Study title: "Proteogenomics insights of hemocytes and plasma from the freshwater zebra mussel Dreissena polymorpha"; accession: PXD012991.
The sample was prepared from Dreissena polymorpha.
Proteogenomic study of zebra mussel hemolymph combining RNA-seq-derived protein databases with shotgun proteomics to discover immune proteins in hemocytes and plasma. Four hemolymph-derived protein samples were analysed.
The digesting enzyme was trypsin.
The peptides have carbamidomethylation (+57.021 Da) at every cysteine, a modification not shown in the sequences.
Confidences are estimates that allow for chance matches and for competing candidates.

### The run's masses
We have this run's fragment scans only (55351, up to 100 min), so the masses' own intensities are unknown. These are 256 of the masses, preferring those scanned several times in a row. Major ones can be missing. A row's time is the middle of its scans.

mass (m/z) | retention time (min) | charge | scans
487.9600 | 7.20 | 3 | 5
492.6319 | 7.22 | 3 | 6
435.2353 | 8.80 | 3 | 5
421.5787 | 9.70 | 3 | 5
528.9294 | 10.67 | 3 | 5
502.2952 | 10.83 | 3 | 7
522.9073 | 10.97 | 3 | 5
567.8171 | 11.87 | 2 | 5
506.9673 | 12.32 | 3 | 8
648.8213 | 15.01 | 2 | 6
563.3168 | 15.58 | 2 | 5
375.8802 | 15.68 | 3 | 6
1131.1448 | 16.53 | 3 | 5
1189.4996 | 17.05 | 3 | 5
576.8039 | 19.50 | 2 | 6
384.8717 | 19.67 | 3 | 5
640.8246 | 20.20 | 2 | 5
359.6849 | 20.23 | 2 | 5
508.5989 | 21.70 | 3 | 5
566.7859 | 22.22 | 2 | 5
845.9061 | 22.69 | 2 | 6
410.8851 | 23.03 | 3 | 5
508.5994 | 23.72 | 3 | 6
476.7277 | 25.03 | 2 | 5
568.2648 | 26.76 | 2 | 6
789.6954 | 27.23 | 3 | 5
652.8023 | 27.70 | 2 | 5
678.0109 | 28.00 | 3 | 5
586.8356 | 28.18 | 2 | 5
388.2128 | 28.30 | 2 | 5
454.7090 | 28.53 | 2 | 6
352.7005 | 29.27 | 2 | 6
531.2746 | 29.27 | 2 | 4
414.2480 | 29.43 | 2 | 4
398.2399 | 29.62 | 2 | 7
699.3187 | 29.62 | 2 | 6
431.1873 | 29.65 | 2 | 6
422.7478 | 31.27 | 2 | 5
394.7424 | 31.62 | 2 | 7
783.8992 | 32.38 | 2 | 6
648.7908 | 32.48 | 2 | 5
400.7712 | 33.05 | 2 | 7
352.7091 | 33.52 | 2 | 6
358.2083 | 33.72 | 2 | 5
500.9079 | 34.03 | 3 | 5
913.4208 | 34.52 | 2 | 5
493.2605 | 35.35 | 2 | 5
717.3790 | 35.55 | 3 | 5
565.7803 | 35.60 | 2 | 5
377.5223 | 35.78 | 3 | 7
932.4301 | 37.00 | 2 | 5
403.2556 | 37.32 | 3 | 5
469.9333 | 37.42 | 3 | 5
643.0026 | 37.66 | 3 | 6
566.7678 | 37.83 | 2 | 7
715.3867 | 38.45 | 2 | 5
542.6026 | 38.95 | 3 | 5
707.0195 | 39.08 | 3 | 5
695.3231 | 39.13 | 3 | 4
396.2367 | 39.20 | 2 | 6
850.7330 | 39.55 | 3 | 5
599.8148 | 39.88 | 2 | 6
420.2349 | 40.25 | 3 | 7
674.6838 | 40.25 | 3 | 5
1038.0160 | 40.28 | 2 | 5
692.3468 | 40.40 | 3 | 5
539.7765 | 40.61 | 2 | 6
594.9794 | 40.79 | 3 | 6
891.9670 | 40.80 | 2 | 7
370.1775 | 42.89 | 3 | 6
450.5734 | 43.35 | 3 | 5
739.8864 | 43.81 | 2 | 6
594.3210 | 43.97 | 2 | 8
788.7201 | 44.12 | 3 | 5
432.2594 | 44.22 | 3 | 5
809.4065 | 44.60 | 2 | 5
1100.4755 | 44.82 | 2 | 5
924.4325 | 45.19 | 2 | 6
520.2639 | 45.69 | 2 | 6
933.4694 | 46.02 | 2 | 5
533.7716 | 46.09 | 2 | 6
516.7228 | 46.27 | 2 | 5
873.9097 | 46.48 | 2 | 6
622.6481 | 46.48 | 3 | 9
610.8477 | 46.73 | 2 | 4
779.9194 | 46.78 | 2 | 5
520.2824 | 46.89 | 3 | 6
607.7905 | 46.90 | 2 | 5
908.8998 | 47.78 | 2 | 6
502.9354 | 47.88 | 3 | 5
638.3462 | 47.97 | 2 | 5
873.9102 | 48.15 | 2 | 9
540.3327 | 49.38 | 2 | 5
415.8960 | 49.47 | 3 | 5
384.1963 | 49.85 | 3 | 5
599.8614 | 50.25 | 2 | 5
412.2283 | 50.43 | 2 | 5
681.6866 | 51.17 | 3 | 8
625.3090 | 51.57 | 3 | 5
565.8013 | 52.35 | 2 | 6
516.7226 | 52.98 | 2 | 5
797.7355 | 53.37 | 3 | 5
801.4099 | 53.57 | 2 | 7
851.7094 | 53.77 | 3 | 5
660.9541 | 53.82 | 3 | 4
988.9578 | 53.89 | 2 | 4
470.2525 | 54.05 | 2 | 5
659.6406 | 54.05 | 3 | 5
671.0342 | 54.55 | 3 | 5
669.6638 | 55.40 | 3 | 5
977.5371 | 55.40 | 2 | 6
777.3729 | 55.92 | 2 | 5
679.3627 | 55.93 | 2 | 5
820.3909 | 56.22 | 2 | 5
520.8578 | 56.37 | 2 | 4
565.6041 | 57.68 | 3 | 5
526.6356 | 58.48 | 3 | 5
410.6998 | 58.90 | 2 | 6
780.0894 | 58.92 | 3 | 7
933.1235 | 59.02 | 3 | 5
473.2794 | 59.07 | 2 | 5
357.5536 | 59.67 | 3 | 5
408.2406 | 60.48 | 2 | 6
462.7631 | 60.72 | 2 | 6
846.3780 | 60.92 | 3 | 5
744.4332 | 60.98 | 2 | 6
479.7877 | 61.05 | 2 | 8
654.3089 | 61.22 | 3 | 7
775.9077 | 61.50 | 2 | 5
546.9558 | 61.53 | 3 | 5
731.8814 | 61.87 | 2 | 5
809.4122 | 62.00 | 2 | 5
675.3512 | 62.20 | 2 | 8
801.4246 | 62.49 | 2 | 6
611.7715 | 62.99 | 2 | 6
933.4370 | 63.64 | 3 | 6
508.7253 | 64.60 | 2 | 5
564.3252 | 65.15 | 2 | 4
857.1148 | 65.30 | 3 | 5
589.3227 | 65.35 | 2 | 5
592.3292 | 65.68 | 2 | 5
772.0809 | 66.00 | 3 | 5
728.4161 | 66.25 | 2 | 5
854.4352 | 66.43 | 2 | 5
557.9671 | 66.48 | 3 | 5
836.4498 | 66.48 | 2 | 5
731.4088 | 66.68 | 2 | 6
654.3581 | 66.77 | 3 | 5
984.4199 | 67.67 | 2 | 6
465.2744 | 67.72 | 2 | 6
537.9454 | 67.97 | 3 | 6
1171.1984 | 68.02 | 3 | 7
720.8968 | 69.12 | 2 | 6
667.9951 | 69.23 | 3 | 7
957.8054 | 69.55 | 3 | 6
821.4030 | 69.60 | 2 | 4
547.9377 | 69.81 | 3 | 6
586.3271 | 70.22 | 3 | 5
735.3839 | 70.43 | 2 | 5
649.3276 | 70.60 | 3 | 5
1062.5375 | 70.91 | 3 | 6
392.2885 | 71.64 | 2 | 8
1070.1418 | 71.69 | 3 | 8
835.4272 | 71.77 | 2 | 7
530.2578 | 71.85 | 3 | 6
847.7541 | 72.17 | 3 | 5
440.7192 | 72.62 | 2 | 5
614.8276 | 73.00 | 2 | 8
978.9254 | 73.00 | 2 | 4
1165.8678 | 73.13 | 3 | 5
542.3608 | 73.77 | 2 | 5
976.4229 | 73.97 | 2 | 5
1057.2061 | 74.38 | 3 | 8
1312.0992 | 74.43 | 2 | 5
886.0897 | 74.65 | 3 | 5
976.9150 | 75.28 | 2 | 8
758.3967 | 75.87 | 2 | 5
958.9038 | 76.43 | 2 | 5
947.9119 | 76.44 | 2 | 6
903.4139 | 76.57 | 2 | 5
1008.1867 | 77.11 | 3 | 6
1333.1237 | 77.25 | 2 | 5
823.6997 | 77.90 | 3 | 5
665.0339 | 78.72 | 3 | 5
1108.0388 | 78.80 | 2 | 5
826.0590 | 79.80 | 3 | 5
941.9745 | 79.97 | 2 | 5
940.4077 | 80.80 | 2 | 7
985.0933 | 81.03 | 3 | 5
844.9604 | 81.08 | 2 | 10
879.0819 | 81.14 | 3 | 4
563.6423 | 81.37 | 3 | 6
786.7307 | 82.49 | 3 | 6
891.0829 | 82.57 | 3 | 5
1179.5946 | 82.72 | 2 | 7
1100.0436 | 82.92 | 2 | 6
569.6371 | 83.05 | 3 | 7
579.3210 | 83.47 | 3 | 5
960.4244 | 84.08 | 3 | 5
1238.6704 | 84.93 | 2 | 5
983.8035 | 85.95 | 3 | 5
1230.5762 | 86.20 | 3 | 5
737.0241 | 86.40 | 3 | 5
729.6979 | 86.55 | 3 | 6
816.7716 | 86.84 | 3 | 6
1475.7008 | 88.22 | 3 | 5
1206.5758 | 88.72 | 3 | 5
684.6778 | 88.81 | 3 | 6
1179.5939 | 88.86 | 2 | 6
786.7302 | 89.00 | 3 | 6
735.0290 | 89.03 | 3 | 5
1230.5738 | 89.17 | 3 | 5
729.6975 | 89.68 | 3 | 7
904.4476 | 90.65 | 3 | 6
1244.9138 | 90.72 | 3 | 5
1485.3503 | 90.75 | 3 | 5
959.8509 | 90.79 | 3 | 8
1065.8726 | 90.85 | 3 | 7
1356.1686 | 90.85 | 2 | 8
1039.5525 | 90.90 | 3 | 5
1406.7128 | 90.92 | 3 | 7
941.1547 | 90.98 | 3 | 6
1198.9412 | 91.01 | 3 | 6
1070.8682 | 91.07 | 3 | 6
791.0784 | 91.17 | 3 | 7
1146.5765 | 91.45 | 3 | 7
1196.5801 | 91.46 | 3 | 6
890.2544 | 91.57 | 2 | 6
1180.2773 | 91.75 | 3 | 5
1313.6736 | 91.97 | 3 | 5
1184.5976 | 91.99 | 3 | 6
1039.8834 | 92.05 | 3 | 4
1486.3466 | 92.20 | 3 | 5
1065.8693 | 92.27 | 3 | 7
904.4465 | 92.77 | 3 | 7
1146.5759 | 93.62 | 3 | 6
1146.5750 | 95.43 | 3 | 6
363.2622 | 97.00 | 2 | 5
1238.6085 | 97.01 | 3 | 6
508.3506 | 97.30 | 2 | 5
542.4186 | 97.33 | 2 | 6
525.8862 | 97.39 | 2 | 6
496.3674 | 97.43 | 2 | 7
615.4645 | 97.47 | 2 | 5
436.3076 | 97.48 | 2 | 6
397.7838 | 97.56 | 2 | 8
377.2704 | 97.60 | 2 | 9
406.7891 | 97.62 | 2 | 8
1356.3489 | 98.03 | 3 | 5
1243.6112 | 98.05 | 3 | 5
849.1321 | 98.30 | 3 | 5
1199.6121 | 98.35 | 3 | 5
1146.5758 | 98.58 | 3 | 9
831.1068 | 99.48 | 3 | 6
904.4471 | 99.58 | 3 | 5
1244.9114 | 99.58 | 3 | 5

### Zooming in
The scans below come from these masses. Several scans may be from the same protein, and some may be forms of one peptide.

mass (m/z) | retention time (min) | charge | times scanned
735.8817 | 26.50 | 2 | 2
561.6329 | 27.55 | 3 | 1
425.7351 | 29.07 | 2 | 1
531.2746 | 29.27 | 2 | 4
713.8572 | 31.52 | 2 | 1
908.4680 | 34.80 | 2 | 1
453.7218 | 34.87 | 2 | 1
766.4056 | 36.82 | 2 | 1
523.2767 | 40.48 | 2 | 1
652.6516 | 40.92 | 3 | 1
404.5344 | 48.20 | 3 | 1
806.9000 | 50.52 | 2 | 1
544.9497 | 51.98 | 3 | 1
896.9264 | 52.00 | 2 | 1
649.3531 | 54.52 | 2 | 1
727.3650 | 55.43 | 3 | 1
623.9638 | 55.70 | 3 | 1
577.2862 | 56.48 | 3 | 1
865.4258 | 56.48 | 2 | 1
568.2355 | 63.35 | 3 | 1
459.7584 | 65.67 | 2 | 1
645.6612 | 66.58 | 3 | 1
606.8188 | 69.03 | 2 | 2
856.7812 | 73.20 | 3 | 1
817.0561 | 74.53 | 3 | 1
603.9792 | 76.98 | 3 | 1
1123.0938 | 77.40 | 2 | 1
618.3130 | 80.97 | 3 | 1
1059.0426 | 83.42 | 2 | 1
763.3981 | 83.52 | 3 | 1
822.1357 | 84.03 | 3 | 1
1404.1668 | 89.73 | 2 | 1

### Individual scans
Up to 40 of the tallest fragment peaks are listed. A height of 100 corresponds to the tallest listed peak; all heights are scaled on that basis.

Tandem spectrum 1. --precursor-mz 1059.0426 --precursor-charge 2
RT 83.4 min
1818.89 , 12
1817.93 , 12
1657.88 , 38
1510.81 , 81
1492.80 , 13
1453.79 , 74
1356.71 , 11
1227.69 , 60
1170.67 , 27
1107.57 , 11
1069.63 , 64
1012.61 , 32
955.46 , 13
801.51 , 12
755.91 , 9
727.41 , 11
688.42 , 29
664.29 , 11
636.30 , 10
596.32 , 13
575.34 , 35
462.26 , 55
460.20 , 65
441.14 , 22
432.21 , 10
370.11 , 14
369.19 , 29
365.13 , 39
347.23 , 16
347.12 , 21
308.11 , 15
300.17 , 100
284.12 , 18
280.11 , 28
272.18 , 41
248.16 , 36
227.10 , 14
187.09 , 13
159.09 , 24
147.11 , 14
Call: IWCFGPEGTGPNLLIDVTK
Confidence: confident, 99%
Protein: Tr-type G domain-containing protein (DPMN_107685, A0A9D4K7C8)
Assignments: {"147.11": "y1", "248.16": "y2", "347.23": "y3", "462.26": "y4", "575.34": "y5", "688.42": "y6", "801.51": "y7", "1012.61": "y9", "1069.63": "y10", "1170.67": "y11", "1227.69": "y12", "1453.79": "y14", "727.41": "y14^2+", "1510.81": "y15", "755.91": "y15^2+", "1657.88": "y16", "1817.93": "y17", "300.17": "b2", "460.20": "b3", "664.29": "b5", "1492.80": "y15-18", "272.18": "a2", "432.21": "a3", "636.30": "a5", "227.10": "internal PE", "280.11": "internal CF-28", "284.12": "internal GPE", "308.11": "internal CF", "347.12": "internal WC", "365.13": "internal CFG", "159.09": "immonium W"}

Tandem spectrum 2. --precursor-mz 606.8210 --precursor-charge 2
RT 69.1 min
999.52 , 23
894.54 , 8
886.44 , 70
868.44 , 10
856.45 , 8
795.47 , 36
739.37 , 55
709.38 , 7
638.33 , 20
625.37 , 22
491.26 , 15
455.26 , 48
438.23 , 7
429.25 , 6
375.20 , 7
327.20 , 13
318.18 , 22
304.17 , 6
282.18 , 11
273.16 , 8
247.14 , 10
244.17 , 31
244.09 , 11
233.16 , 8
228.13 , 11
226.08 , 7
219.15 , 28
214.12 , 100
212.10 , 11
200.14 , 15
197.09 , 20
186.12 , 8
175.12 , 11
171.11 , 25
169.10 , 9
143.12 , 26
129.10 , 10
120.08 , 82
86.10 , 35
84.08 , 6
Call: VNIFTFTQSR
Confidence: confident, 99%
Protein: UTP--glucose-1-phosphate uridylyltransferase (DPMN_088447, A0A9D4QXW2)
Assignments: {"175.12": "y1", "491.26": "y4", "638.33": "y5", "739.37": "y6", "886.44": "y7", "999.52": "y8", "214.12": "b2", "327.20": "b3", "868.44": "y7-18", "197.09": "b2-17", "186.12": "a2", "200.14": "internal NI-28", "228.13": "internal NI", "375.20": "internal NIF", "86.10": "immonium L/I", "120.08": "immonium F"}
Looks chimeric with: AVFVGIGLPNPK (2+, m/z 606.36): b2 171.11, y2 244.17, b3 318.18, y4 455.26, y6 625.37, y8 795.47, y9 894.54

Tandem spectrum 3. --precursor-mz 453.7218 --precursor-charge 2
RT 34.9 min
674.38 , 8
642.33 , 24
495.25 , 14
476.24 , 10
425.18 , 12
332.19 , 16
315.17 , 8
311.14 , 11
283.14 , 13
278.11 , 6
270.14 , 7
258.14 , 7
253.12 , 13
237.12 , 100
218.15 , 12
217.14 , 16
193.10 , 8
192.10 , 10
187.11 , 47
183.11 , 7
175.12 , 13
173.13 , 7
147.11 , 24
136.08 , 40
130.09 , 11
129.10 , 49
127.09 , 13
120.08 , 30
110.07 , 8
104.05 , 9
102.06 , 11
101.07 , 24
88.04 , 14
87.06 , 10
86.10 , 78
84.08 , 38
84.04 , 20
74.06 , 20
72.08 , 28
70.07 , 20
Call: TYFYNAK
Confidence: confident, 99%
Protein: Transcription elongation regulator 1 (DPMN_168083, A0A9D4F001)
Assignments: {"147.11": "y1", "218.15": "y2", "332.19": "y3", "495.25": "y4", "642.33": "y5", "129.10": "y1-18", "130.09": "y1-17", "315.17": "y3-17", "74.06": "a1", "237.12": "a2", "425.18": "internal FYN", "84.08": "immonium K-17", "87.06": "immonium N", "120.08": "immonium F", "136.08": "immonium Y"}

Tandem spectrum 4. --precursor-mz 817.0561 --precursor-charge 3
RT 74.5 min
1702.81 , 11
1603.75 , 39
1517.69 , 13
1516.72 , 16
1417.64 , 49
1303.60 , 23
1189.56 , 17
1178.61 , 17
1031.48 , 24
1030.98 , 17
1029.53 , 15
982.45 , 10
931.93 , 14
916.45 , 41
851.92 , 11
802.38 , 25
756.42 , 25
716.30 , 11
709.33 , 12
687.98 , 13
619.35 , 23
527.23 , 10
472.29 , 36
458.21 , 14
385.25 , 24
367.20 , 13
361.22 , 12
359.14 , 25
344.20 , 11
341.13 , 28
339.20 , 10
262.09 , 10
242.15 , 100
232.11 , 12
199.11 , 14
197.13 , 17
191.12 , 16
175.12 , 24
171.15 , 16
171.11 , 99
Call: GIAFPTCVSVNNCICHFSPLR
Confidence: confident, 99%
Protein: Peptidase M24 domain-containing protein (DPMN_031729, A0A9D4M2N9)
Assignments: {"175.12": "y1", "385.25": "y3", "472.29": "y4", "619.35": "y5", "756.42": "y6", "916.45": "y7", "1029.53": "y8", "1189.56": "y9", "1303.60": "y10", "1417.64": "y11", "709.33": "y11^2+", "1516.72": "y12", "1603.75": "y13", "802.38": "y13^2+", "1702.81": "y14", "851.92": "y14^2+", "931.93": "y15^2+", "982.45": "y16^2+", "1030.98": "y17^2+", "171.11": "b2", "242.15": "b3", "199.11": "internal PT", "262.09": "internal TC", "341.13": "internal PTC-18", "359.14": "internal PTC", "458.21": "internal PTCV", "1031.48": "y17^2+ M+1"}

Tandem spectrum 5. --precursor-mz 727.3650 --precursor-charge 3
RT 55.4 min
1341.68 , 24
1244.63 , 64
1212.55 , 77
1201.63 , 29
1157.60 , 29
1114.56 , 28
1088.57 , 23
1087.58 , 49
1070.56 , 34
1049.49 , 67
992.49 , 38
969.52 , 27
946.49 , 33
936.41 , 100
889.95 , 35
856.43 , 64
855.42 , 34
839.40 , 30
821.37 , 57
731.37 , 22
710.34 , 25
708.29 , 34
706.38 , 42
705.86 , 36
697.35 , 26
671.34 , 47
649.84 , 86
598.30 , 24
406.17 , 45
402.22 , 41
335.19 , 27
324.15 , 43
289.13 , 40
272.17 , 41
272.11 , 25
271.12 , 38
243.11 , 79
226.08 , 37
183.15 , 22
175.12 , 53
Call: CKITDIACLLHNKYDSTK
Confidence: fairly confident, 90%
Protein: Peptidase A1 domain-containing protein (DPMN_011432, A0A9D4S1U7)
Assignments: {"335.19": "y3", "855.42": "y7", "992.49": "y8", "839.40": "y14^2+", "889.95": "y15^2+", "946.49": "y16^2+", "289.13": "b2", "402.22": "b3", "731.37": "b6", "1201.63": "y10-17", "271.12": "b2-18", "272.11": "b2-17"}

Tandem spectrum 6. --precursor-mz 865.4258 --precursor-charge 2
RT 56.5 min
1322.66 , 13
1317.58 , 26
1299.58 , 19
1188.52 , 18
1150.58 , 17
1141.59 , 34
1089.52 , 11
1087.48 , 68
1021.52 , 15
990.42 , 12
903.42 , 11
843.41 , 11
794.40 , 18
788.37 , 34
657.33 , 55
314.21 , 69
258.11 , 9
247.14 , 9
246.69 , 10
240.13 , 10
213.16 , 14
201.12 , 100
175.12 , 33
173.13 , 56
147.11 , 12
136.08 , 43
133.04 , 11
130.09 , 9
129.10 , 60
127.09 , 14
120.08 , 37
Call: SILVETPSDMPEHFK
Confidence: confident, 99%
Protein: EGF-like domain-containing protein (DPMN_003895, A0A9D4MP67)
Assignments: {"147.11": "y1", "657.33": "y5", "788.37": "y6", "903.42": "y7", "990.42": "y8", "1087.48": "y9", "1188.52": "y10", "1317.58": "y11", "201.12": "b2", "314.21": "b3", "129.10": "y1-18", "130.09": "y1-17", "1299.58": "y11-18", "173.13": "a2", "213.16": "internal LV", "120.08": "immonium F"}

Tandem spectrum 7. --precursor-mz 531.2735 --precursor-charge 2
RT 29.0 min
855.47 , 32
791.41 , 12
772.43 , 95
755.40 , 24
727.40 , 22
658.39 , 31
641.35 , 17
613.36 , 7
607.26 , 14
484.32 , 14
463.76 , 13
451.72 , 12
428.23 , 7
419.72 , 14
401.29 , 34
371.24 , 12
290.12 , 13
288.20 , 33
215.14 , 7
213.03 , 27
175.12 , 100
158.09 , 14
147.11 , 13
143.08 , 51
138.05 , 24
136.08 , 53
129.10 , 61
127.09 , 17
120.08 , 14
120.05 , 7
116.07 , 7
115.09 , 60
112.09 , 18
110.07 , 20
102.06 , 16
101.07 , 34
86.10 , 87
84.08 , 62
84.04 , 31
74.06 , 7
Call: AAM[+15.9949]NQELLR
Confidence: confident, 99%
Protein: UTP--glucose-1-phosphate uridylyltransferase (DPMN_088447, A0A9D4QXW2)
Assignments: {"175.12": "y1", "288.20": "y2", "401.29": "y3", "658.39": "y5", "772.43": "y6", "143.08": "b2", "290.12": "b3", "158.09": "y1-17", "755.40": "y6-17", "855.47": "y7-64", "451.72": "y7-17^2+", "115.09": "a2", "84.04": "immonium E-18", "86.10": "immonium L/I", "101.07": "immonium Q", "102.06": "immonium E", "112.09": "immonium R-17"}

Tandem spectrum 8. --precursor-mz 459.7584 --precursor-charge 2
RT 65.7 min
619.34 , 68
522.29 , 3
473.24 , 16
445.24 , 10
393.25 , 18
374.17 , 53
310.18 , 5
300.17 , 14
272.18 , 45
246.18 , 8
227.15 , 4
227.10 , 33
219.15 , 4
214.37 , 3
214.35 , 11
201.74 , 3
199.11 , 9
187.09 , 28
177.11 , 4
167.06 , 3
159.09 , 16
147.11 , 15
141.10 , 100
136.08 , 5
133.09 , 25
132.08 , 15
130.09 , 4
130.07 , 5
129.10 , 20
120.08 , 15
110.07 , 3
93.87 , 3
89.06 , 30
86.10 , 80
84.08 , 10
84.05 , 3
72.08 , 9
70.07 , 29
Call: LWPEFVK
Confidence: confident, 99%
Protein: Growth hormone-inducible transmembrane protein (DPMN_026517, A0A9D4LRT0)
Assignments: {"147.11": "y1", "246.18": "y2", "393.25": "y3", "522.29": "y4", "619.34": "y5", "310.18": "y5^2+", "300.17": "b2", "129.10": "y1-18", "130.09": "y1-17", "272.18": "a2", "199.11": "internal PE-28", "227.10": "internal PE", "374.17": "internal PEF", "473.24": "internal PEFV", "70.07": "immonium P", "72.08": "immonium V", "84.05": "immonium E-18", "84.08": "immonium K-17", "86.10": "immonium L/I", "120.08": "immonium F", "159.09": "immonium W"}

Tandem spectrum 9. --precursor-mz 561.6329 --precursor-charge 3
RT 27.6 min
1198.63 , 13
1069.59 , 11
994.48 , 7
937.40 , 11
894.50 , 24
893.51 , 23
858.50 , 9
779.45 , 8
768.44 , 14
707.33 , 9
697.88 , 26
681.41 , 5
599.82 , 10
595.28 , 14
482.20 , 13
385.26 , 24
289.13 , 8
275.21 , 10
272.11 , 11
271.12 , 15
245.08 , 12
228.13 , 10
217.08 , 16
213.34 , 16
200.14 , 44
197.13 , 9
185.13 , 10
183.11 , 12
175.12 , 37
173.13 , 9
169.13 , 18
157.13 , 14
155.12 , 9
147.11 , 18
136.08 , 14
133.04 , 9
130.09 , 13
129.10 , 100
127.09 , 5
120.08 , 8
Call: CKPVEGMLSHQLKR
Confidence: fairly confident, 90%
Protein: Peptidase M24 domain-containing protein (DPMN_031729, A0A9D4M2N9)
Assignments: {"175.12": "y1", "681.41": "y5", "768.44": "y6", "1069.59": "y9", "1198.63": "y10", "599.82": "y10^2+", "697.88": "y12^2+", "289.13": "b2", "200.14": "y3-17^2+", "271.12": "b2-18", "272.11": "b2-17", "133.04": "a1"}

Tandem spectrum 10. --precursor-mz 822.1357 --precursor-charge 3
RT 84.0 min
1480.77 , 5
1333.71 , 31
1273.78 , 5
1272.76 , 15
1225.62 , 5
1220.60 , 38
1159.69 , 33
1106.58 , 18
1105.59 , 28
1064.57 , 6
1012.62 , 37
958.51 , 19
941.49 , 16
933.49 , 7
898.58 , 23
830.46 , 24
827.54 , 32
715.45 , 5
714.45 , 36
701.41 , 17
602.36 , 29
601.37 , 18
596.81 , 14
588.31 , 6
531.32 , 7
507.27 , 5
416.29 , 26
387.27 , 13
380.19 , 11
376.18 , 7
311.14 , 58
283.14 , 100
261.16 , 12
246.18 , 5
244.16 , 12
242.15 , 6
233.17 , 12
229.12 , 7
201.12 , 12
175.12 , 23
Call: ELHKKDEAIQLFNALLVDLVR
Confidence: confident, 99%
Protein: Transcription elongation regulator 1 (DPMN_168083, A0A9D4F001)
Assignments: {"175.12": "y1", "387.27": "y3", "601.37": "y5", "714.45": "y6", "827.54": "y7", "898.58": "y8", "1012.62": "y9", "1159.69": "y10", "1272.76": "y11", "380.19": "b3", "1064.57": "b9", "596.81": "b10^2+", "933.49": "b8-18", "588.31": "b10-17^2+"}

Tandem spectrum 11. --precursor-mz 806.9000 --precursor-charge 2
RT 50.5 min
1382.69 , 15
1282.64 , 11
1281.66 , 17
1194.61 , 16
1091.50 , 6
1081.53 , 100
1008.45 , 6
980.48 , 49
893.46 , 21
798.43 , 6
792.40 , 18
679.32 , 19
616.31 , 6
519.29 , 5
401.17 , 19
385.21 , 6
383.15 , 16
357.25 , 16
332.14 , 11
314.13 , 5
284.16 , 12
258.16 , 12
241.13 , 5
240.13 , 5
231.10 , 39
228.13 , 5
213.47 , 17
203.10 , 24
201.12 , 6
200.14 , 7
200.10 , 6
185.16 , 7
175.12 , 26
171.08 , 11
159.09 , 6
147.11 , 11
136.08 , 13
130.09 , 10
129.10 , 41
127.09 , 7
Call: TETSITSTLCSGVTR
Confidence: confident, 99%
Protein: EGF-like domain-containing protein (DPMN_003895, A0A9D4MP67)
Assignments: {"175.12": "y1", "519.29": "y5", "679.32": "y6", "792.40": "y7", "893.46": "y8", "980.48": "y9", "1081.53": "y10", "1194.61": "y11", "1382.69": "y13", "231.10": "b2", "332.14": "b3", "314.13": "b3-18", "401.17": "b4-18", "203.10": "a2", "201.12": "internal SI"}

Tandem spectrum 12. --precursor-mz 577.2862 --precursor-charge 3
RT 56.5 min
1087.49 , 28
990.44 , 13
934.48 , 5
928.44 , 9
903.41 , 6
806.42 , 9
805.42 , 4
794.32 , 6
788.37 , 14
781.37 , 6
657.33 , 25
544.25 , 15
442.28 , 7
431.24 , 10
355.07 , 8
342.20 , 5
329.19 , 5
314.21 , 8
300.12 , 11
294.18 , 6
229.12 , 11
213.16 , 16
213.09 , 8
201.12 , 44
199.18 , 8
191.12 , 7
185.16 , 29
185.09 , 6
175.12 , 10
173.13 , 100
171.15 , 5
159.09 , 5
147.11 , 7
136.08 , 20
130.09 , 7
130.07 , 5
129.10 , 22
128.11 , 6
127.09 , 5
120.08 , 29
Same neutral mass as scan 6, in a different charge state and at about the same time. Shared peaks include that scan's b2, b3, y1, y5, y6, y7, y8 and y9.
Call: SILVETPSDMPEHFK
Confidence: confident, 99%
Protein: EGF-like domain-containing protein (DPMN_003895, A0A9D4MP67)
Assignments: {"147.11": "y1", "294.18": "y2", "431.24": "y3", "657.33": "y5", "788.37": "y6", "903.41": "y7", "990.44": "y8", "1087.49": "y9", "544.25": "y9^2+", "201.12": "b2", "314.21": "b3", "129.10": "y1-18", "130.09": "y1-17", "173.13": "a2", "185.09": "internal PS", "185.16": "internal LV-28", "213.16": "internal LV", "229.12": "internal VE", "300.12": "internal PSD", "342.20": "internal LVE", "120.08": "immonium F"}

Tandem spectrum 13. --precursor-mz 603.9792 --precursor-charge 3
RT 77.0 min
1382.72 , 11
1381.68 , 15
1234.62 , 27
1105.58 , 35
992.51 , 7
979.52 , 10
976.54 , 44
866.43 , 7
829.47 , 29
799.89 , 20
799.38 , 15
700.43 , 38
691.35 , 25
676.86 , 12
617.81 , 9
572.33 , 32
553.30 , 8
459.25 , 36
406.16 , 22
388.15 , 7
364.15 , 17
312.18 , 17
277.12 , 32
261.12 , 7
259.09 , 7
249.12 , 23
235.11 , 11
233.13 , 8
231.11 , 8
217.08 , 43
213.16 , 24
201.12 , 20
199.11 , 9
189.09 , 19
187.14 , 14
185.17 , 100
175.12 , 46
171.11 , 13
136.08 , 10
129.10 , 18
Call: VLSEFEEFEKLFHR
Confidence: confident, 99%
Protein: UTP--glucose-1-phosphate uridylyltransferase (DPMN_088447, A0A9D4QXW2)
Assignments: {"175.12": "y1", "459.25": "y3", "572.33": "y4", "700.43": "y5", "829.47": "y6", "976.54": "y7", "1105.58": "y8", "553.30": "y8^2+", "1234.62": "y9", "617.81": "y9^2+", "1381.68": "y10", "691.35": "y10^2+", "799.38": "y12^2+", "213.16": "b2", "185.17": "a2", "189.09": "internal SE-28", "201.12": "internal LS", "217.08": "internal SE", "249.12": "internal EF-28", "259.09": "internal EE", "277.12": "internal EF", "364.15": "internal SEF", "388.15": "internal EFE-18", "406.16": "internal EFE", "799.89": "y12^2+ M+1"}

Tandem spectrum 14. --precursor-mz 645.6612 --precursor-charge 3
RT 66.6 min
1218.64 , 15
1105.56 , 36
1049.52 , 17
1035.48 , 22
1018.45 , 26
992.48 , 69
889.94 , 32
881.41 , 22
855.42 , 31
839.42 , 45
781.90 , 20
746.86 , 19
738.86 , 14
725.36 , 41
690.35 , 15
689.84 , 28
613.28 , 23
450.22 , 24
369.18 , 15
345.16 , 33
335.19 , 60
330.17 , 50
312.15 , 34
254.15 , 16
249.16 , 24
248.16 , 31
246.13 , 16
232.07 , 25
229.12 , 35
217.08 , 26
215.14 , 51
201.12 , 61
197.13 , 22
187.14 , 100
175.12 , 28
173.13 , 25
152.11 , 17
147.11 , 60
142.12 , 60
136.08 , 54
Call: no peptide assigned

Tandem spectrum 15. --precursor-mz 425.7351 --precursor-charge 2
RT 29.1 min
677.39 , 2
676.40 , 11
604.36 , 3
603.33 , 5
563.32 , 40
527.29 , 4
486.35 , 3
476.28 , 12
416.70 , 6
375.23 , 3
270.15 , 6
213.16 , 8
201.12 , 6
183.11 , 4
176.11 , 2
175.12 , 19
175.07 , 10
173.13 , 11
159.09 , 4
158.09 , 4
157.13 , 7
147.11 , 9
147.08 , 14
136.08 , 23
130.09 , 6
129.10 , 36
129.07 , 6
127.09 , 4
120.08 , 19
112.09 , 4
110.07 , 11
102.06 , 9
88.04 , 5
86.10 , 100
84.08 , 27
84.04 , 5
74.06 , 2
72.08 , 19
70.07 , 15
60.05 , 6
Call: SSLSTSLR
Confidence: confident, 99%
Protein: Transcription elongation regulator 1 (DPMN_168083, A0A9D4F001)
Assignments: {"175.12": "y1", "375.23": "y3", "476.28": "y4", "563.32": "y5", "676.40": "y6", "175.07": "b2", "158.09": "y1-17", "270.15": "b3-18", "60.05": "a1", "147.08": "a2", "173.13": "internal SL-28", "183.11": "internal SL-18", "201.12": "internal SL", "74.06": "immonium T", "86.10": "immonium L/I", "112.09": "immonium R-17"}

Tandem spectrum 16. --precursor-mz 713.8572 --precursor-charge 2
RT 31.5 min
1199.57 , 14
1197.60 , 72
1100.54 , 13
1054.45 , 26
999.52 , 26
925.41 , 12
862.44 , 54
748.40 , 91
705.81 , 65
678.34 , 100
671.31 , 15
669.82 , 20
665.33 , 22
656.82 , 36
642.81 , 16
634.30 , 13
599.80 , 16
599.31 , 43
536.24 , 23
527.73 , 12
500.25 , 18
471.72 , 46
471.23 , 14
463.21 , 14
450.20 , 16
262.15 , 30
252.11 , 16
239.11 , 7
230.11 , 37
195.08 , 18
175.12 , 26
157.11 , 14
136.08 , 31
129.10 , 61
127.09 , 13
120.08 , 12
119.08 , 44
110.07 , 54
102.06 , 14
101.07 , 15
Call: TQPTHNPIFESR
Confidence: confident, 99%
Protein: EGF-like domain-containing protein (DPMN_003895, A0A9D4MP67)
Assignments: {"175.12": "y1", "262.15": "y2", "748.40": "y6", "862.44": "y7", "999.52": "y8", "500.25": "y8^2+", "1100.54": "y9", "1197.60": "y10", "599.31": "y10^2+", "230.11": "b2", "157.11": "y1-18", "239.11": "internal TH", "252.11": "internal HN", "101.07": "immonium Q", "102.06": "immonium E", "110.07": "immonium H", "120.08": "immonium F"}

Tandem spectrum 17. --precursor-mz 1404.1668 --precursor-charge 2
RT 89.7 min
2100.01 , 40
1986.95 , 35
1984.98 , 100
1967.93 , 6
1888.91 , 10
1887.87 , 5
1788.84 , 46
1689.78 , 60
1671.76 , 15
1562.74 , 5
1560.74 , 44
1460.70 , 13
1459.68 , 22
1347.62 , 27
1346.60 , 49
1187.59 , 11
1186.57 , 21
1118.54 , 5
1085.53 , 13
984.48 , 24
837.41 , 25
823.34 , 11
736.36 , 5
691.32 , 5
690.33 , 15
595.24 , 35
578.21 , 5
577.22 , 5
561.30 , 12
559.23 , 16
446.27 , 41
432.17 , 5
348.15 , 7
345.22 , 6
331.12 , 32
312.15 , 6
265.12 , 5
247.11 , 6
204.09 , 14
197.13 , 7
Call: YTTNDIDPVVETLCTTFFEDTAVR
Confidence: fairly confident, 90%
Protein: EGF-like domain-containing protein (DPMN_003895, A0A9D4MP67)
Assignments: {"345.22": "y3", "446.27": "y4", "561.30": "y5", "690.33": "y6", "837.41": "y7", "984.48": "y8", "1085.53": "y9", "1186.57": "y10", "1346.60": "y11", "1459.68": "y12", "1560.74": "y13", "1689.78": "y14", "1788.84": "y15", "1984.98": "y17", "2100.01": "y18", "265.12": "b2", "595.24": "b5", "823.34": "b7", "1118.54": "b10", "1671.76": "y14-18", "1967.93": "y17-17", "247.11": "b2-18", "348.15": "b3-18", "577.22": "b5-18", "578.21": "b5-17", "197.13": "internal PV", "312.15": "internal DPV", "331.12": "internal TND", "432.17": "internal TTND"}

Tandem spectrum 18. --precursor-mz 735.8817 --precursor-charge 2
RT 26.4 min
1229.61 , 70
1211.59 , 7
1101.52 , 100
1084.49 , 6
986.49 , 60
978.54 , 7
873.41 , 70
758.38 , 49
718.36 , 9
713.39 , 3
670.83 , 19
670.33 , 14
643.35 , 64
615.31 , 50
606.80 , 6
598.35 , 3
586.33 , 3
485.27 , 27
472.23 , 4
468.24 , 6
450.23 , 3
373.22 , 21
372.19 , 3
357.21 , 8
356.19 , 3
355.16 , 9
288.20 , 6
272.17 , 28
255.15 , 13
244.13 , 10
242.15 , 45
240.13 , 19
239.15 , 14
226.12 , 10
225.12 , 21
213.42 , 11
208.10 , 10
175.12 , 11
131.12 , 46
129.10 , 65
Call: LQKDIDDGNVTPR
Confidence: confident, 99%
Protein: Tr-type G domain-containing protein (DPMN_107685, A0A9D4K7C8)
Assignments: {"175.12": "y1", "272.17": "y2", "373.22": "y3", "586.33": "y5", "643.35": "y6", "758.38": "y7", "873.41": "y8", "986.49": "y9", "1101.52": "y10", "1229.61": "y11", "615.31": "y11^2+", "242.15": "b2", "485.27": "b4", "598.35": "b5", "255.15": "y2-17", "356.19": "y3-17", "1084.49": "y10-17", "606.80": "y11-17^2+", "670.33": "y12-18^2+", "670.83": "y12-17^2+", "225.12": "b2-17", "244.13": "internal KD", "357.21": "internal KDI", "372.19": "internal QKD"}

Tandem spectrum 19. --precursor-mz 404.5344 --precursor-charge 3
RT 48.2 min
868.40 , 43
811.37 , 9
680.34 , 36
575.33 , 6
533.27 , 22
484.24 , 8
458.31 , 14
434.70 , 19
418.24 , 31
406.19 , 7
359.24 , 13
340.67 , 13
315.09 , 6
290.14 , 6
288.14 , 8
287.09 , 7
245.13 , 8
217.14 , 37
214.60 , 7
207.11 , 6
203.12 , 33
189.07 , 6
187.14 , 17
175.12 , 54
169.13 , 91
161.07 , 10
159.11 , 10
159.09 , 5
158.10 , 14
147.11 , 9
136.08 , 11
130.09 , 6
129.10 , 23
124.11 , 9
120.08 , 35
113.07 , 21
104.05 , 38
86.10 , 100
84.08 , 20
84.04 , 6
Call: LMVGMFDKDR
Confidence: confident, 99%
Protein: Peflin (DPMN_024587, A0A9D4LMS8)
Assignments: {"175.12": "y1", "290.14": "y2", "418.24": "y3", "533.27": "y4", "680.34": "y5", "340.67": "y5^2+", "811.37": "y6", "406.19": "y6^2+", "868.40": "y7", "434.70": "y7^2+", "484.24": "y8^2+", "245.13": "b2", "217.14": "a2", "161.07": "internal GM-28", "189.07": "internal GM", "288.14": "internal MVG", "84.08": "immonium K-17", "86.10": "immonium L/I", "104.05": "immonium M", "120.08": "immonium F"}

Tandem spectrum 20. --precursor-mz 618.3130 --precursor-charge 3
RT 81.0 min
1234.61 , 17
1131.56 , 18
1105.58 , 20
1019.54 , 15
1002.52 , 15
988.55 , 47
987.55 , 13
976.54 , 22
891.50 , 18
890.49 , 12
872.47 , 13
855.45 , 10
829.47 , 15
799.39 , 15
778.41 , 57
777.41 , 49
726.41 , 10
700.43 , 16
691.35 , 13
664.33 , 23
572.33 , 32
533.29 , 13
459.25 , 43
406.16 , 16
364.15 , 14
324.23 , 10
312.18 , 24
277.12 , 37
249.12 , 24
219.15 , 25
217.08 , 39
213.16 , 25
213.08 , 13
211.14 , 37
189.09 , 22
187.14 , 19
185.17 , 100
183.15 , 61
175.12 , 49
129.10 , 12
Call: unknown

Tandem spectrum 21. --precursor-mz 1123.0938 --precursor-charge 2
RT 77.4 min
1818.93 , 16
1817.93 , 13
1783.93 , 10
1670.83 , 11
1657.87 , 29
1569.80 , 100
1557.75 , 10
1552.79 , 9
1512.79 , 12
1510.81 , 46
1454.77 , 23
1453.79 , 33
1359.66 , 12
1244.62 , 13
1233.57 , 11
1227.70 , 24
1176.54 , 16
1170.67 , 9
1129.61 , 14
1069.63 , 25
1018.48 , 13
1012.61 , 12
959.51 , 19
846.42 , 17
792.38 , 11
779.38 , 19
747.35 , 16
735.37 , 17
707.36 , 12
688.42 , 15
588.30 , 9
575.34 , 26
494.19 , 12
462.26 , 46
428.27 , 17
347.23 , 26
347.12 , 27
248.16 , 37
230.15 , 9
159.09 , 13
Compared with scan 1, this peptide measures about 128.10 Da heavier. The peaks in common include scan 1's y9, y10, y11, y12, y14, y15, y16 and y17. Shifted by that mass: scan 1's b2 to 428.27 (b3 here), b3 to 588.30 (b4 here), b5 to 792.38 (b6 here).
Call: KIWCFGPEGTGPNLLIDVTK
Confidence: confident, 99%
Protein: Tr-type G domain-containing protein (DPMN_107685, A0A9D4K7C8)
Assignments: {"248.16": "y2", "347.23": "y3", "462.26": "y4", "575.34": "y5", "688.42": "y6", "1012.61": "y9", "1069.63": "y10", "1170.67": "y11", "1227.70": "y12", "1453.79": "y14", "1510.81": "y15", "1657.87": "y16", "1817.93": "y17", "428.27": "b3", "588.30": "b4", "735.37": "b5", "792.38": "b6", "1018.48": "b8", "1176.54": "b10", "1233.57": "b11", "1557.75": "b14", "779.38": "b14^2+", "1670.83": "b15", "1783.93": "b16", "230.15": "y2-18", "347.12": "internal WC", "494.19": "internal WCF", "159.09": "immonium W", "1818.93": "y17 M+1"}

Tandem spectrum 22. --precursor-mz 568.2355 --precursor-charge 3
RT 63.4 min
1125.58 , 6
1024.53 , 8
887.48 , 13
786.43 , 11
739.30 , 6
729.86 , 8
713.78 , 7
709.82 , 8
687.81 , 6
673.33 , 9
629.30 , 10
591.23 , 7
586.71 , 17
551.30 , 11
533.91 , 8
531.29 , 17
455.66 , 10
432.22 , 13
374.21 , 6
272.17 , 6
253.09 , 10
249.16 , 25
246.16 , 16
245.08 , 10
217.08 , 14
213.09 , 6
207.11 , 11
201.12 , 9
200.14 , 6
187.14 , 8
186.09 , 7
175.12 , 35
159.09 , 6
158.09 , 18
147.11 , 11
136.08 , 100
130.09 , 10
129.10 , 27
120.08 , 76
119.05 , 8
Call: YLSDTYEFDVGEAR and a calcium ion in place of two protons (+37.947 Da), position not fixed by the fragments
Confidence: tentative, 40%
Protein: Tr-type G domain-containing protein (DPMN_107685, A0A9D4K7C8), if the peptide is right
Assignments: {"175.12": "y1", "246.16": "y2", "432.22": "y4", "531.29": "y5", "713.78": "y12^2+", "158.09": "y1-17", "629.30": "y6-17", "249.16": "a2", "201.12": "internal LS", "217.08": "internal DT", "120.08": "immonium F", "136.08": "immonium Y"}

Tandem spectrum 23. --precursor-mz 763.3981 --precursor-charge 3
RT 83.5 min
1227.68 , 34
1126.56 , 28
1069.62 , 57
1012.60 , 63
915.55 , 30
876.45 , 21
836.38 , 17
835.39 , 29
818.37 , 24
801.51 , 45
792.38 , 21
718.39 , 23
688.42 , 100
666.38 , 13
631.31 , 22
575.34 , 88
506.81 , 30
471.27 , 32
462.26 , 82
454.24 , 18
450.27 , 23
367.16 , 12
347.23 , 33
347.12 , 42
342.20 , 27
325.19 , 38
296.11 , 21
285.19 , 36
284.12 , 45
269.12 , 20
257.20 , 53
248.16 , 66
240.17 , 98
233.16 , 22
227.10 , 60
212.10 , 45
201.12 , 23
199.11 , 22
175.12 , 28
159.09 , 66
Relative to scan 21, the neutral mass is about 43.00 Da heavier. Shared peaks include scan 21's y2, y3, y4, y5, y6, y9, y10 and y12. Shifted by that mass: that scan's b3 to 471.27, b4 to 631.31, b6 to 835.39.
Call: K[+43.0058]IWCFGPEGTGPNLLIDVTK
Confidence: leaning, 80%
Runners-up: [+43.0058]-KIWCFGPEGTGPNLLIDVTK [doubtful, 10%]
The doubt is over which residue is modified.
Protein: Tr-type G domain-containing protein (DPMN_107685, A0A9D4K7C8)
Assignments for the leading candidate: {"248.16": "y2", "347.23": "y3", "462.26": "y4", "575.34": "y5", "688.42": "y6", "801.51": "y7", "915.55": "y8", "1012.60": "y9", "506.81": "y9^2+", "1069.62": "y10", "1227.68": "y12", "285.19": "b2", "471.27": "b3", "631.31": "b4", "835.39": "b6", "718.39": "y14-18^2+", "454.24": "b3-17", "818.37": "b6-17", "257.20": "a2", "199.11": "internal PE-28", "201.12": "internal VT", "212.10": "internal PN", "227.10": "internal PE", "269.12": "internal GPN", "284.12": "internal GPE", "325.19": "internal PNL", "342.20": "internal LID", "347.12": "internal WC", "666.38": "internal PNLLID", "159.09": "immonium W"}

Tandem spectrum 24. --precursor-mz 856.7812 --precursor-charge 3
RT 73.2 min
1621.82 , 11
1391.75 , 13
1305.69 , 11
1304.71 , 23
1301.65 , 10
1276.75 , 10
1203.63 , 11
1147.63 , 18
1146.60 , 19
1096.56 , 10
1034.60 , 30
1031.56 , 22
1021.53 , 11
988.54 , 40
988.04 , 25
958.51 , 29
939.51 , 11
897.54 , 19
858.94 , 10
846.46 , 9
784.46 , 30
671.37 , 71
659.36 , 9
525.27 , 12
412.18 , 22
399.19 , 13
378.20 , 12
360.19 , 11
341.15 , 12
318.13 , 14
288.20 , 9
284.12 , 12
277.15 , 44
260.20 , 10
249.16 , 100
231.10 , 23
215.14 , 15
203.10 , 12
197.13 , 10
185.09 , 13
Call: YLTESPSVDWDKLHLLPNEAIK
Confidence: confident, 99%
Protein: UTP--glucose-1-phosphate uridylyltransferase (DPMN_088447, A0A9D4QXW2)
Assignments: {"260.20": "y2", "671.37": "y6", "784.46": "y7", "897.54": "y8", "1034.60": "y9", "846.46": "y14^2+", "939.51": "y16^2+", "988.04": "y17^2+", "1031.56": "y18^2+", "1146.60": "y20^2+", "277.15": "b2", "378.20": "b3", "360.19": "b3-18", "249.16": "a2", "185.09": "internal SP", "197.13": "internal LT-18", "203.10": "internal TE-28", "215.14": "internal LT", "231.10": "internal TE", "318.13": "internal TES", "341.15": "internal PNE", "399.19": "internal PSVD", "412.18": "internal PNEA", "525.27": "internal PNEAI", "988.54": "y17^2+ M+1"}

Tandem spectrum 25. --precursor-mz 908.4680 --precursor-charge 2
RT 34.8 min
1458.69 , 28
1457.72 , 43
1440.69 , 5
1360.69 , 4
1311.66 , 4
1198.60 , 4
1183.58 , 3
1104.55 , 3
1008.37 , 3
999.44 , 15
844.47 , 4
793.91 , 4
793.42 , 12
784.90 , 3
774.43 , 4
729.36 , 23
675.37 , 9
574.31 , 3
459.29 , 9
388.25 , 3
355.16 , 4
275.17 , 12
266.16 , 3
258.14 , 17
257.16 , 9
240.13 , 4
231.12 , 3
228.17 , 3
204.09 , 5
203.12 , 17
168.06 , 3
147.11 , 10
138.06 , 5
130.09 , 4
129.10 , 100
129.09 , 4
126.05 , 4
Call: MVKPGAENNTVTDAIQK
Confidence: confident, 99%
Protein: Peptidase M24 domain-containing protein (DPMN_031729, A0A9D4M2N9)
Assignments: {"147.11": "y1", "275.17": "y2", "388.25": "y3", "459.29": "y4", "574.31": "y5", "675.37": "y6", "774.43": "y7", "1360.69": "y13", "1457.72": "y14", "729.36": "y14^2+", "793.42": "y15^2+", "231.12": "b2", "129.10": "y1-18", "130.09": "y1-17", "257.16": "y2-18", "258.14": "y2-17", "1440.69": "y14-17", "784.90": "y15-17^2+", "203.12": "a2", "228.17": "internal VK"}

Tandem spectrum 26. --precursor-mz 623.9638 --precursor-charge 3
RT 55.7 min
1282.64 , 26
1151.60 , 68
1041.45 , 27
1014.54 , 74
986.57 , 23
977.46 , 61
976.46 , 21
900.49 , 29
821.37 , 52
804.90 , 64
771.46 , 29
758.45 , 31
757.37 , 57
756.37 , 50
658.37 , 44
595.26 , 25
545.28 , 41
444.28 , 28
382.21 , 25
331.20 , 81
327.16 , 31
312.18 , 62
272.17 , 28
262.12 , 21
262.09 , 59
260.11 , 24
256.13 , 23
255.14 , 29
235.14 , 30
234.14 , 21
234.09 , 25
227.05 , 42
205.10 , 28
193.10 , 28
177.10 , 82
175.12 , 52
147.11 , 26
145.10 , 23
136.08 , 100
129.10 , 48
Call: TCPGTAMHNEIISWPR
Confidence: confident, 99%
Protein: Peptidoglycan-recognition protein (DPMN_056893, A0A9D4CSJ6)
Assignments: {"175.12": "y1", "272.17": "y2", "545.28": "y4", "658.37": "y5", "771.46": "y6", "900.49": "y7", "1014.54": "y8", "1151.60": "y9", "1282.64": "y10", "756.37": "y13^2+", "804.90": "y14^2+", "262.09": "b2", "255.14": "y2-17", "234.09": "a2", "256.13": "internal PGT", "327.16": "internal PGTA", "595.26": "internal PGTAMH"}

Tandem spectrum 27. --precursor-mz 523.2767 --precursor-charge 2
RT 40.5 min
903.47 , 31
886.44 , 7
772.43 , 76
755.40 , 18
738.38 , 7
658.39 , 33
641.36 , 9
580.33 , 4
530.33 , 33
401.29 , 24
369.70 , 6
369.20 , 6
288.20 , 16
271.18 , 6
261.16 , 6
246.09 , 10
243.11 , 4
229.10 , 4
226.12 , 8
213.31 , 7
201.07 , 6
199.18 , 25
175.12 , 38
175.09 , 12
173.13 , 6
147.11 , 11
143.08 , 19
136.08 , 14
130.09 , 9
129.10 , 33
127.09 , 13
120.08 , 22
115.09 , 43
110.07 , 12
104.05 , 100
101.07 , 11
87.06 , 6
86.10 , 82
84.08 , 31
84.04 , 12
Relative to scan 7, the neutral mass is about 15.99 Da lighter. Recurring here: that scan's b2, y1, y2, y3, y5 and y6.
Call: AAMNQELLR
Confidence: confident, 99%
Protein: UTP--glucose-1-phosphate uridylyltransferase (DPMN_088447, A0A9D4QXW2)
Assignments: {"175.12": "y1", "288.20": "y2", "401.29": "y3", "530.33": "y4", "658.39": "y5", "772.43": "y6", "903.47": "y7", "143.08": "b2", "271.18": "y2-17", "641.36": "y5-17", "755.40": "y6-17", "886.44": "y7-17", "115.09": "a2", "243.11": "internal NQ", "246.09": "internal MN", "84.04": "immonium E-18", "86.10": "immonium L/I", "87.06": "immonium N", "101.07": "immonium Q", "104.05": "immonium M"}

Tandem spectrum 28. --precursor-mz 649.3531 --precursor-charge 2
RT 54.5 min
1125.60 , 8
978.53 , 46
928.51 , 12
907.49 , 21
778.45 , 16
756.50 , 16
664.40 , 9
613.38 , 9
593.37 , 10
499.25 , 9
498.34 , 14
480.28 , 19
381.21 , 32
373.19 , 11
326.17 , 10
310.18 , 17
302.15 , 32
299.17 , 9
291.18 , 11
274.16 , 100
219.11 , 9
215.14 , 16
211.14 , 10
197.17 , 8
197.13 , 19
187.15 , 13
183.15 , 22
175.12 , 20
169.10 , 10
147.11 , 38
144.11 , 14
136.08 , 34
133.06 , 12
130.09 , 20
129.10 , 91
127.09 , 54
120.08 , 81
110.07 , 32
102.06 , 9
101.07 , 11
Call: ITDIACLLHNK
Confidence: tentative, 50%
Runners-up: KTSGISVDSIYK [doubtful, 15%]
More than one sequence is compatible with the scan.
Protein: Peptidase A1 domain-containing protein (DPMN_011432, A0A9D4S1U7), if the peptide is right
Assignments for the leading candidate: {"147.11": "y1", "215.14": "b2", "129.10": "y1-18", "130.09": "y1-17", "197.13": "b2-18", "187.15": "a2", "110.07": "immonium H"}

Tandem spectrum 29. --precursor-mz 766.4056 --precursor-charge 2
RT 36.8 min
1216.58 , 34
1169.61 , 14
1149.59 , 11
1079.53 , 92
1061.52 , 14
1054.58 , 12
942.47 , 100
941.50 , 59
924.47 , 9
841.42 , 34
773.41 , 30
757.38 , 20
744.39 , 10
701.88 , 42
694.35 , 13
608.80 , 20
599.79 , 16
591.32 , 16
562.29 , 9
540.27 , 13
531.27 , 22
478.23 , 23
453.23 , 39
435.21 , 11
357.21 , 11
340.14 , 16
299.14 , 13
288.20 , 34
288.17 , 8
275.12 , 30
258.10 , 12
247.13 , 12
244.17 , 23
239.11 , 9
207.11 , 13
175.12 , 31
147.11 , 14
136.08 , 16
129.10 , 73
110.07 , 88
Call: AYKDLPAPAETEVK
Confidence: fairly confident, 90%
Protein: UTP--glucose-1-phosphate uridylyltransferase (DPMN_088447, A0A9D4QXW2)
Assignments: {"147.11": "y1", "773.41": "y7", "941.50": "y9", "1054.58": "y10", "1169.61": "y11", "478.23": "b4", "591.32": "b5", "129.10": "y1-18", "357.21": "y3-18", "924.47": "y9-17", "207.11": "a2", "136.08": "immonium Y"}

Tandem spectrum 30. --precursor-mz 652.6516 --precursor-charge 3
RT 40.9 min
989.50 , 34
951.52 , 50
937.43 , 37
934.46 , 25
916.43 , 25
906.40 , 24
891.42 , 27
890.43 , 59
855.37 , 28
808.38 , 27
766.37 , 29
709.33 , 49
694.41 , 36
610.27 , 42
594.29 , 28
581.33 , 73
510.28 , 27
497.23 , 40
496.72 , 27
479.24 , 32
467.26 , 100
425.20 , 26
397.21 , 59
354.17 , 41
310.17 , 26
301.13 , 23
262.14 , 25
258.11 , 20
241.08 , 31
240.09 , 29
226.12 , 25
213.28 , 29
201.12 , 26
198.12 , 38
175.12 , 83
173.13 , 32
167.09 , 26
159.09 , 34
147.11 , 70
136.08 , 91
Call: KKEEDEFIEVDQQYR
Confidence: fairly confident, 90%
Protein: EGF-like domain-containing protein (DPMN_003895, A0A9D4MP67)
Assignments: {"175.12": "y1", "594.29": "y4", "709.33": "y5", "808.38": "y6", "937.43": "y7", "891.42": "b14^2+", "136.08": "immonium Y"}

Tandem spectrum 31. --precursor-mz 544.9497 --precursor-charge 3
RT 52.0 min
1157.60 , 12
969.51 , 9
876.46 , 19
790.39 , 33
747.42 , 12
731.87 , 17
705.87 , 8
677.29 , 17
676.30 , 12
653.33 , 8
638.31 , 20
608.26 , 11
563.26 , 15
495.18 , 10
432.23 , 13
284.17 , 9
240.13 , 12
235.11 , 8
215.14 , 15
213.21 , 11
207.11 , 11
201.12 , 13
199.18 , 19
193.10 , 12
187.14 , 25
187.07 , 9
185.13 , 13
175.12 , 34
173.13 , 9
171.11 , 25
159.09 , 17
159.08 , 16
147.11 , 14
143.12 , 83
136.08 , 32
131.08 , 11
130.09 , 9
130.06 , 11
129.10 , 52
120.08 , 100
Call: AVSAFSTWEKELHK
Confidence: fairly confident, 90%
Protein: Transcription elongation regulator 1 (DPMN_168083, A0A9D4F001)
Assignments: {"147.11": "y1", "284.17": "y2", "969.51": "y7", "1157.60": "y9", "731.87": "y12^2+", "171.11": "b2", "129.10": "y1-18", "130.09": "y1-17", "240.13": "b3-18", "143.12": "a2", "120.08": "immonium F", "159.09": "immonium W"}

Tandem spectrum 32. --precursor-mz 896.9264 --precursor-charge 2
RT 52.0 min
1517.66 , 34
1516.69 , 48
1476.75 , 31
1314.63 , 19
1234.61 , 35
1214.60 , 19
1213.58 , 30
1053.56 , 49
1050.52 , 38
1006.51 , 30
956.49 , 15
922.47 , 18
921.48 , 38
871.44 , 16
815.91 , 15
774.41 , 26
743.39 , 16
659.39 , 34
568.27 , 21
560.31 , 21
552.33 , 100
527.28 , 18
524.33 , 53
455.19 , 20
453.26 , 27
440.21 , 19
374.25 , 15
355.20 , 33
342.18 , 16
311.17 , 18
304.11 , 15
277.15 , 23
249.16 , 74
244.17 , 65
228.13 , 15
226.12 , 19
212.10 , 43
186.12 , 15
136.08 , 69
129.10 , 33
Call: YLSDTYEFDVGEARK
Confidence: confident, 99%
Protein: Tr-type G domain-containing protein (DPMN_107685, A0A9D4K7C8)
Assignments: {"374.25": "y3", "560.31": "y5", "659.39": "y6", "774.41": "y7", "921.48": "y8", "1050.52": "y9", "1213.58": "y10", "1314.63": "y11", "1516.69": "y13", "277.15": "b2", "129.10": "y1-18", "249.16": "a2", "304.11": "internal SDT", "136.08": "immonium Y"}

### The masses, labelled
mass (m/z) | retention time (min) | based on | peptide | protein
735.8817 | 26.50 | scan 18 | LQKDIDDGNVTPR | Tr-type G domain-containing protein (A0A9D4K7C8)
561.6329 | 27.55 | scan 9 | CKPVEGMLSHQLKR | Peptidase M24 domain-containing protein (A0A9D4M2N9)
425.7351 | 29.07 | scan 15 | SSLSTSLR | Transcription elongation regulator 1 (A0A9D4F001)
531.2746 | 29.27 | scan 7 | AAM[+15.9949]NQELLR | UTP--glucose-1-phosphate uridylyltransferase (A0A9D4QXW2)
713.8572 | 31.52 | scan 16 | TQPTHNPIFESR | EGF-like domain-containing protein (A0A9D4MP67)
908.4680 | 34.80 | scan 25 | MVKPGAENNTVTDAIQK | Peptidase M24 domain-containing protein (A0A9D4M2N9)
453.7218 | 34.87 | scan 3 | TYFYNAK | Transcription elongation regulator 1 (A0A9D4F001)
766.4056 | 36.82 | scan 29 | AYKDLPAPAETEVK | UTP--glucose-1-phosphate uridylyltransferase (A0A9D4QXW2)
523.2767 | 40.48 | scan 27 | AAMNQELLR | UTP--glucose-1-phosphate uridylyltransferase (A0A9D4QXW2)
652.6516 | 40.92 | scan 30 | KKEEDEFIEVDQQYR | EGF-like domain-containing protein (A0A9D4MP67)
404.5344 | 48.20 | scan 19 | LMVGMFDKDR | Peflin (A0A9D4LMS8)
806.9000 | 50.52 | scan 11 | TETSITSTLCSGVTR | EGF-like domain-containing protein (A0A9D4MP67)
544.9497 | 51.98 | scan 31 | AVSAFSTWEKELHK | Transcription elongation regulator 1 (A0A9D4F001)
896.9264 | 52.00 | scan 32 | YLSDTYEFDVGEARK | Tr-type G domain-containing protein (A0A9D4K7C8)
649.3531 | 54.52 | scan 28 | ITDIACLLHNK (uncertain) | Peptidase A1 domain-containing protein (A0A9D4S1U7), if the peptide is right
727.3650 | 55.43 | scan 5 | CKITDIACLLHNKYDSTK | Peptidase A1 domain-containing protein (A0A9D4S1U7)
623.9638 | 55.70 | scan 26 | TCPGTAMHNEIISWPR | Peptidoglycan-recognition protein (A0A9D4CSJ6)
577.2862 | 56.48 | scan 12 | SILVETPSDMPEHFK | EGF-like domain-containing protein (A0A9D4MP67)
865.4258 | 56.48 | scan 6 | SILVETPSDMPEHFK | EGF-like domain-containing protein (A0A9D4MP67)
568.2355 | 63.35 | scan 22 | YLSDTYEFDVGEAR plus a calcium ion in place of two protons (+37.947 Da), site not determined (only a guess) | Tr-type G domain-containing protein (A0A9D4K7C8), if the peptide is right
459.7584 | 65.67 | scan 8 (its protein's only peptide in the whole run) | LWPEFVK | Growth hormone-inducible transmembrane protein (A0A9D4LRT0) (rests on one peptide)
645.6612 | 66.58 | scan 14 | unknown | -
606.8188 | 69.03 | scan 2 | VNIFTFTQSR | UTP--glucose-1-phosphate uridylyltransferase (A0A9D4QXW2)
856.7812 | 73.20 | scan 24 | YLTESPSVDWDKLHLLPNEAIK | UTP--glucose-1-phosphate uridylyltransferase (A0A9D4QXW2)
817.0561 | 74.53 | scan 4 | GIAFPTCVSVNNCICHFSPLR | Peptidase M24 domain-containing protein (A0A9D4M2N9)
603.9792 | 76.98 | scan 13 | VLSEFEEFEKLFHR | UTP--glucose-1-phosphate uridylyltransferase (A0A9D4QXW2)
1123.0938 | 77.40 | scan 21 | KIWCFGPEGTGPNLLIDVTK | Tr-type G domain-containing protein (A0A9D4K7C8)
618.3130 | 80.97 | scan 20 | unknown | -
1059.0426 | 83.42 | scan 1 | IWCFGPEGTGPNLLIDVTK | Tr-type G domain-containing protein (A0A9D4K7C8)
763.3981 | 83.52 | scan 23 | K[+43.0058]IWCFGPEGTGPNLLIDVTK (site uncertain) | Tr-type G domain-containing protein (A0A9D4K7C8)
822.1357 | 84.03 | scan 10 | ELHKKDEAIQLFNALLVDLVR | Transcription elongation regulator 1 (A0A9D4F001)
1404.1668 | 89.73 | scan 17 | YTTNDIDPVVETLCTTFFEDTAVR | EGF-like domain-containing protein (A0A9D4MP67)

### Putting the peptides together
- Scans 1, 18, 21, 23 and 32: 4 peptides of Tr-type G domain-containing protein (DPMN_107685, A0A9D4K7C8). These scans cover residues 607-619 and 628-661 of its 689 residues. Scan 22 may belong here too.
- Scans 2, 7, 13, 24, 27 and 29: 5 peptides of UTP--glucose-1-phosphate uridylyltransferase (DPMN_088447, A0A9D4QXW2). These scans cover residues 33-41, 53-102 and 183-192 of its 603 residues.
- Scans 3, 10, 15 and 31: 4 peptides of Transcription elongation regulator 1 (DPMN_168083, A0A9D4F001). These scans cover residues 220-226, 592-605, 801-808 and 815-835 of its 921 residues.
- Scans 4, 9 and 25: 3 peptides of Peptidase M24 domain-containing protein (DPMN_031729, A0A9D4M2N9). These scans cover residues 72-92, 155-171 and 178-191 of its 209 residues.
- Scans 6, 11, 12, 16, 17 and 30: 5 peptides of EGF-like domain-containing protein (DPMN_003895, A0A9D4MP67). These scans cover residues 1585-1608, 1927-1941, 2994-3008, 3106-3120 and 3273-3284 of its 3333 residues.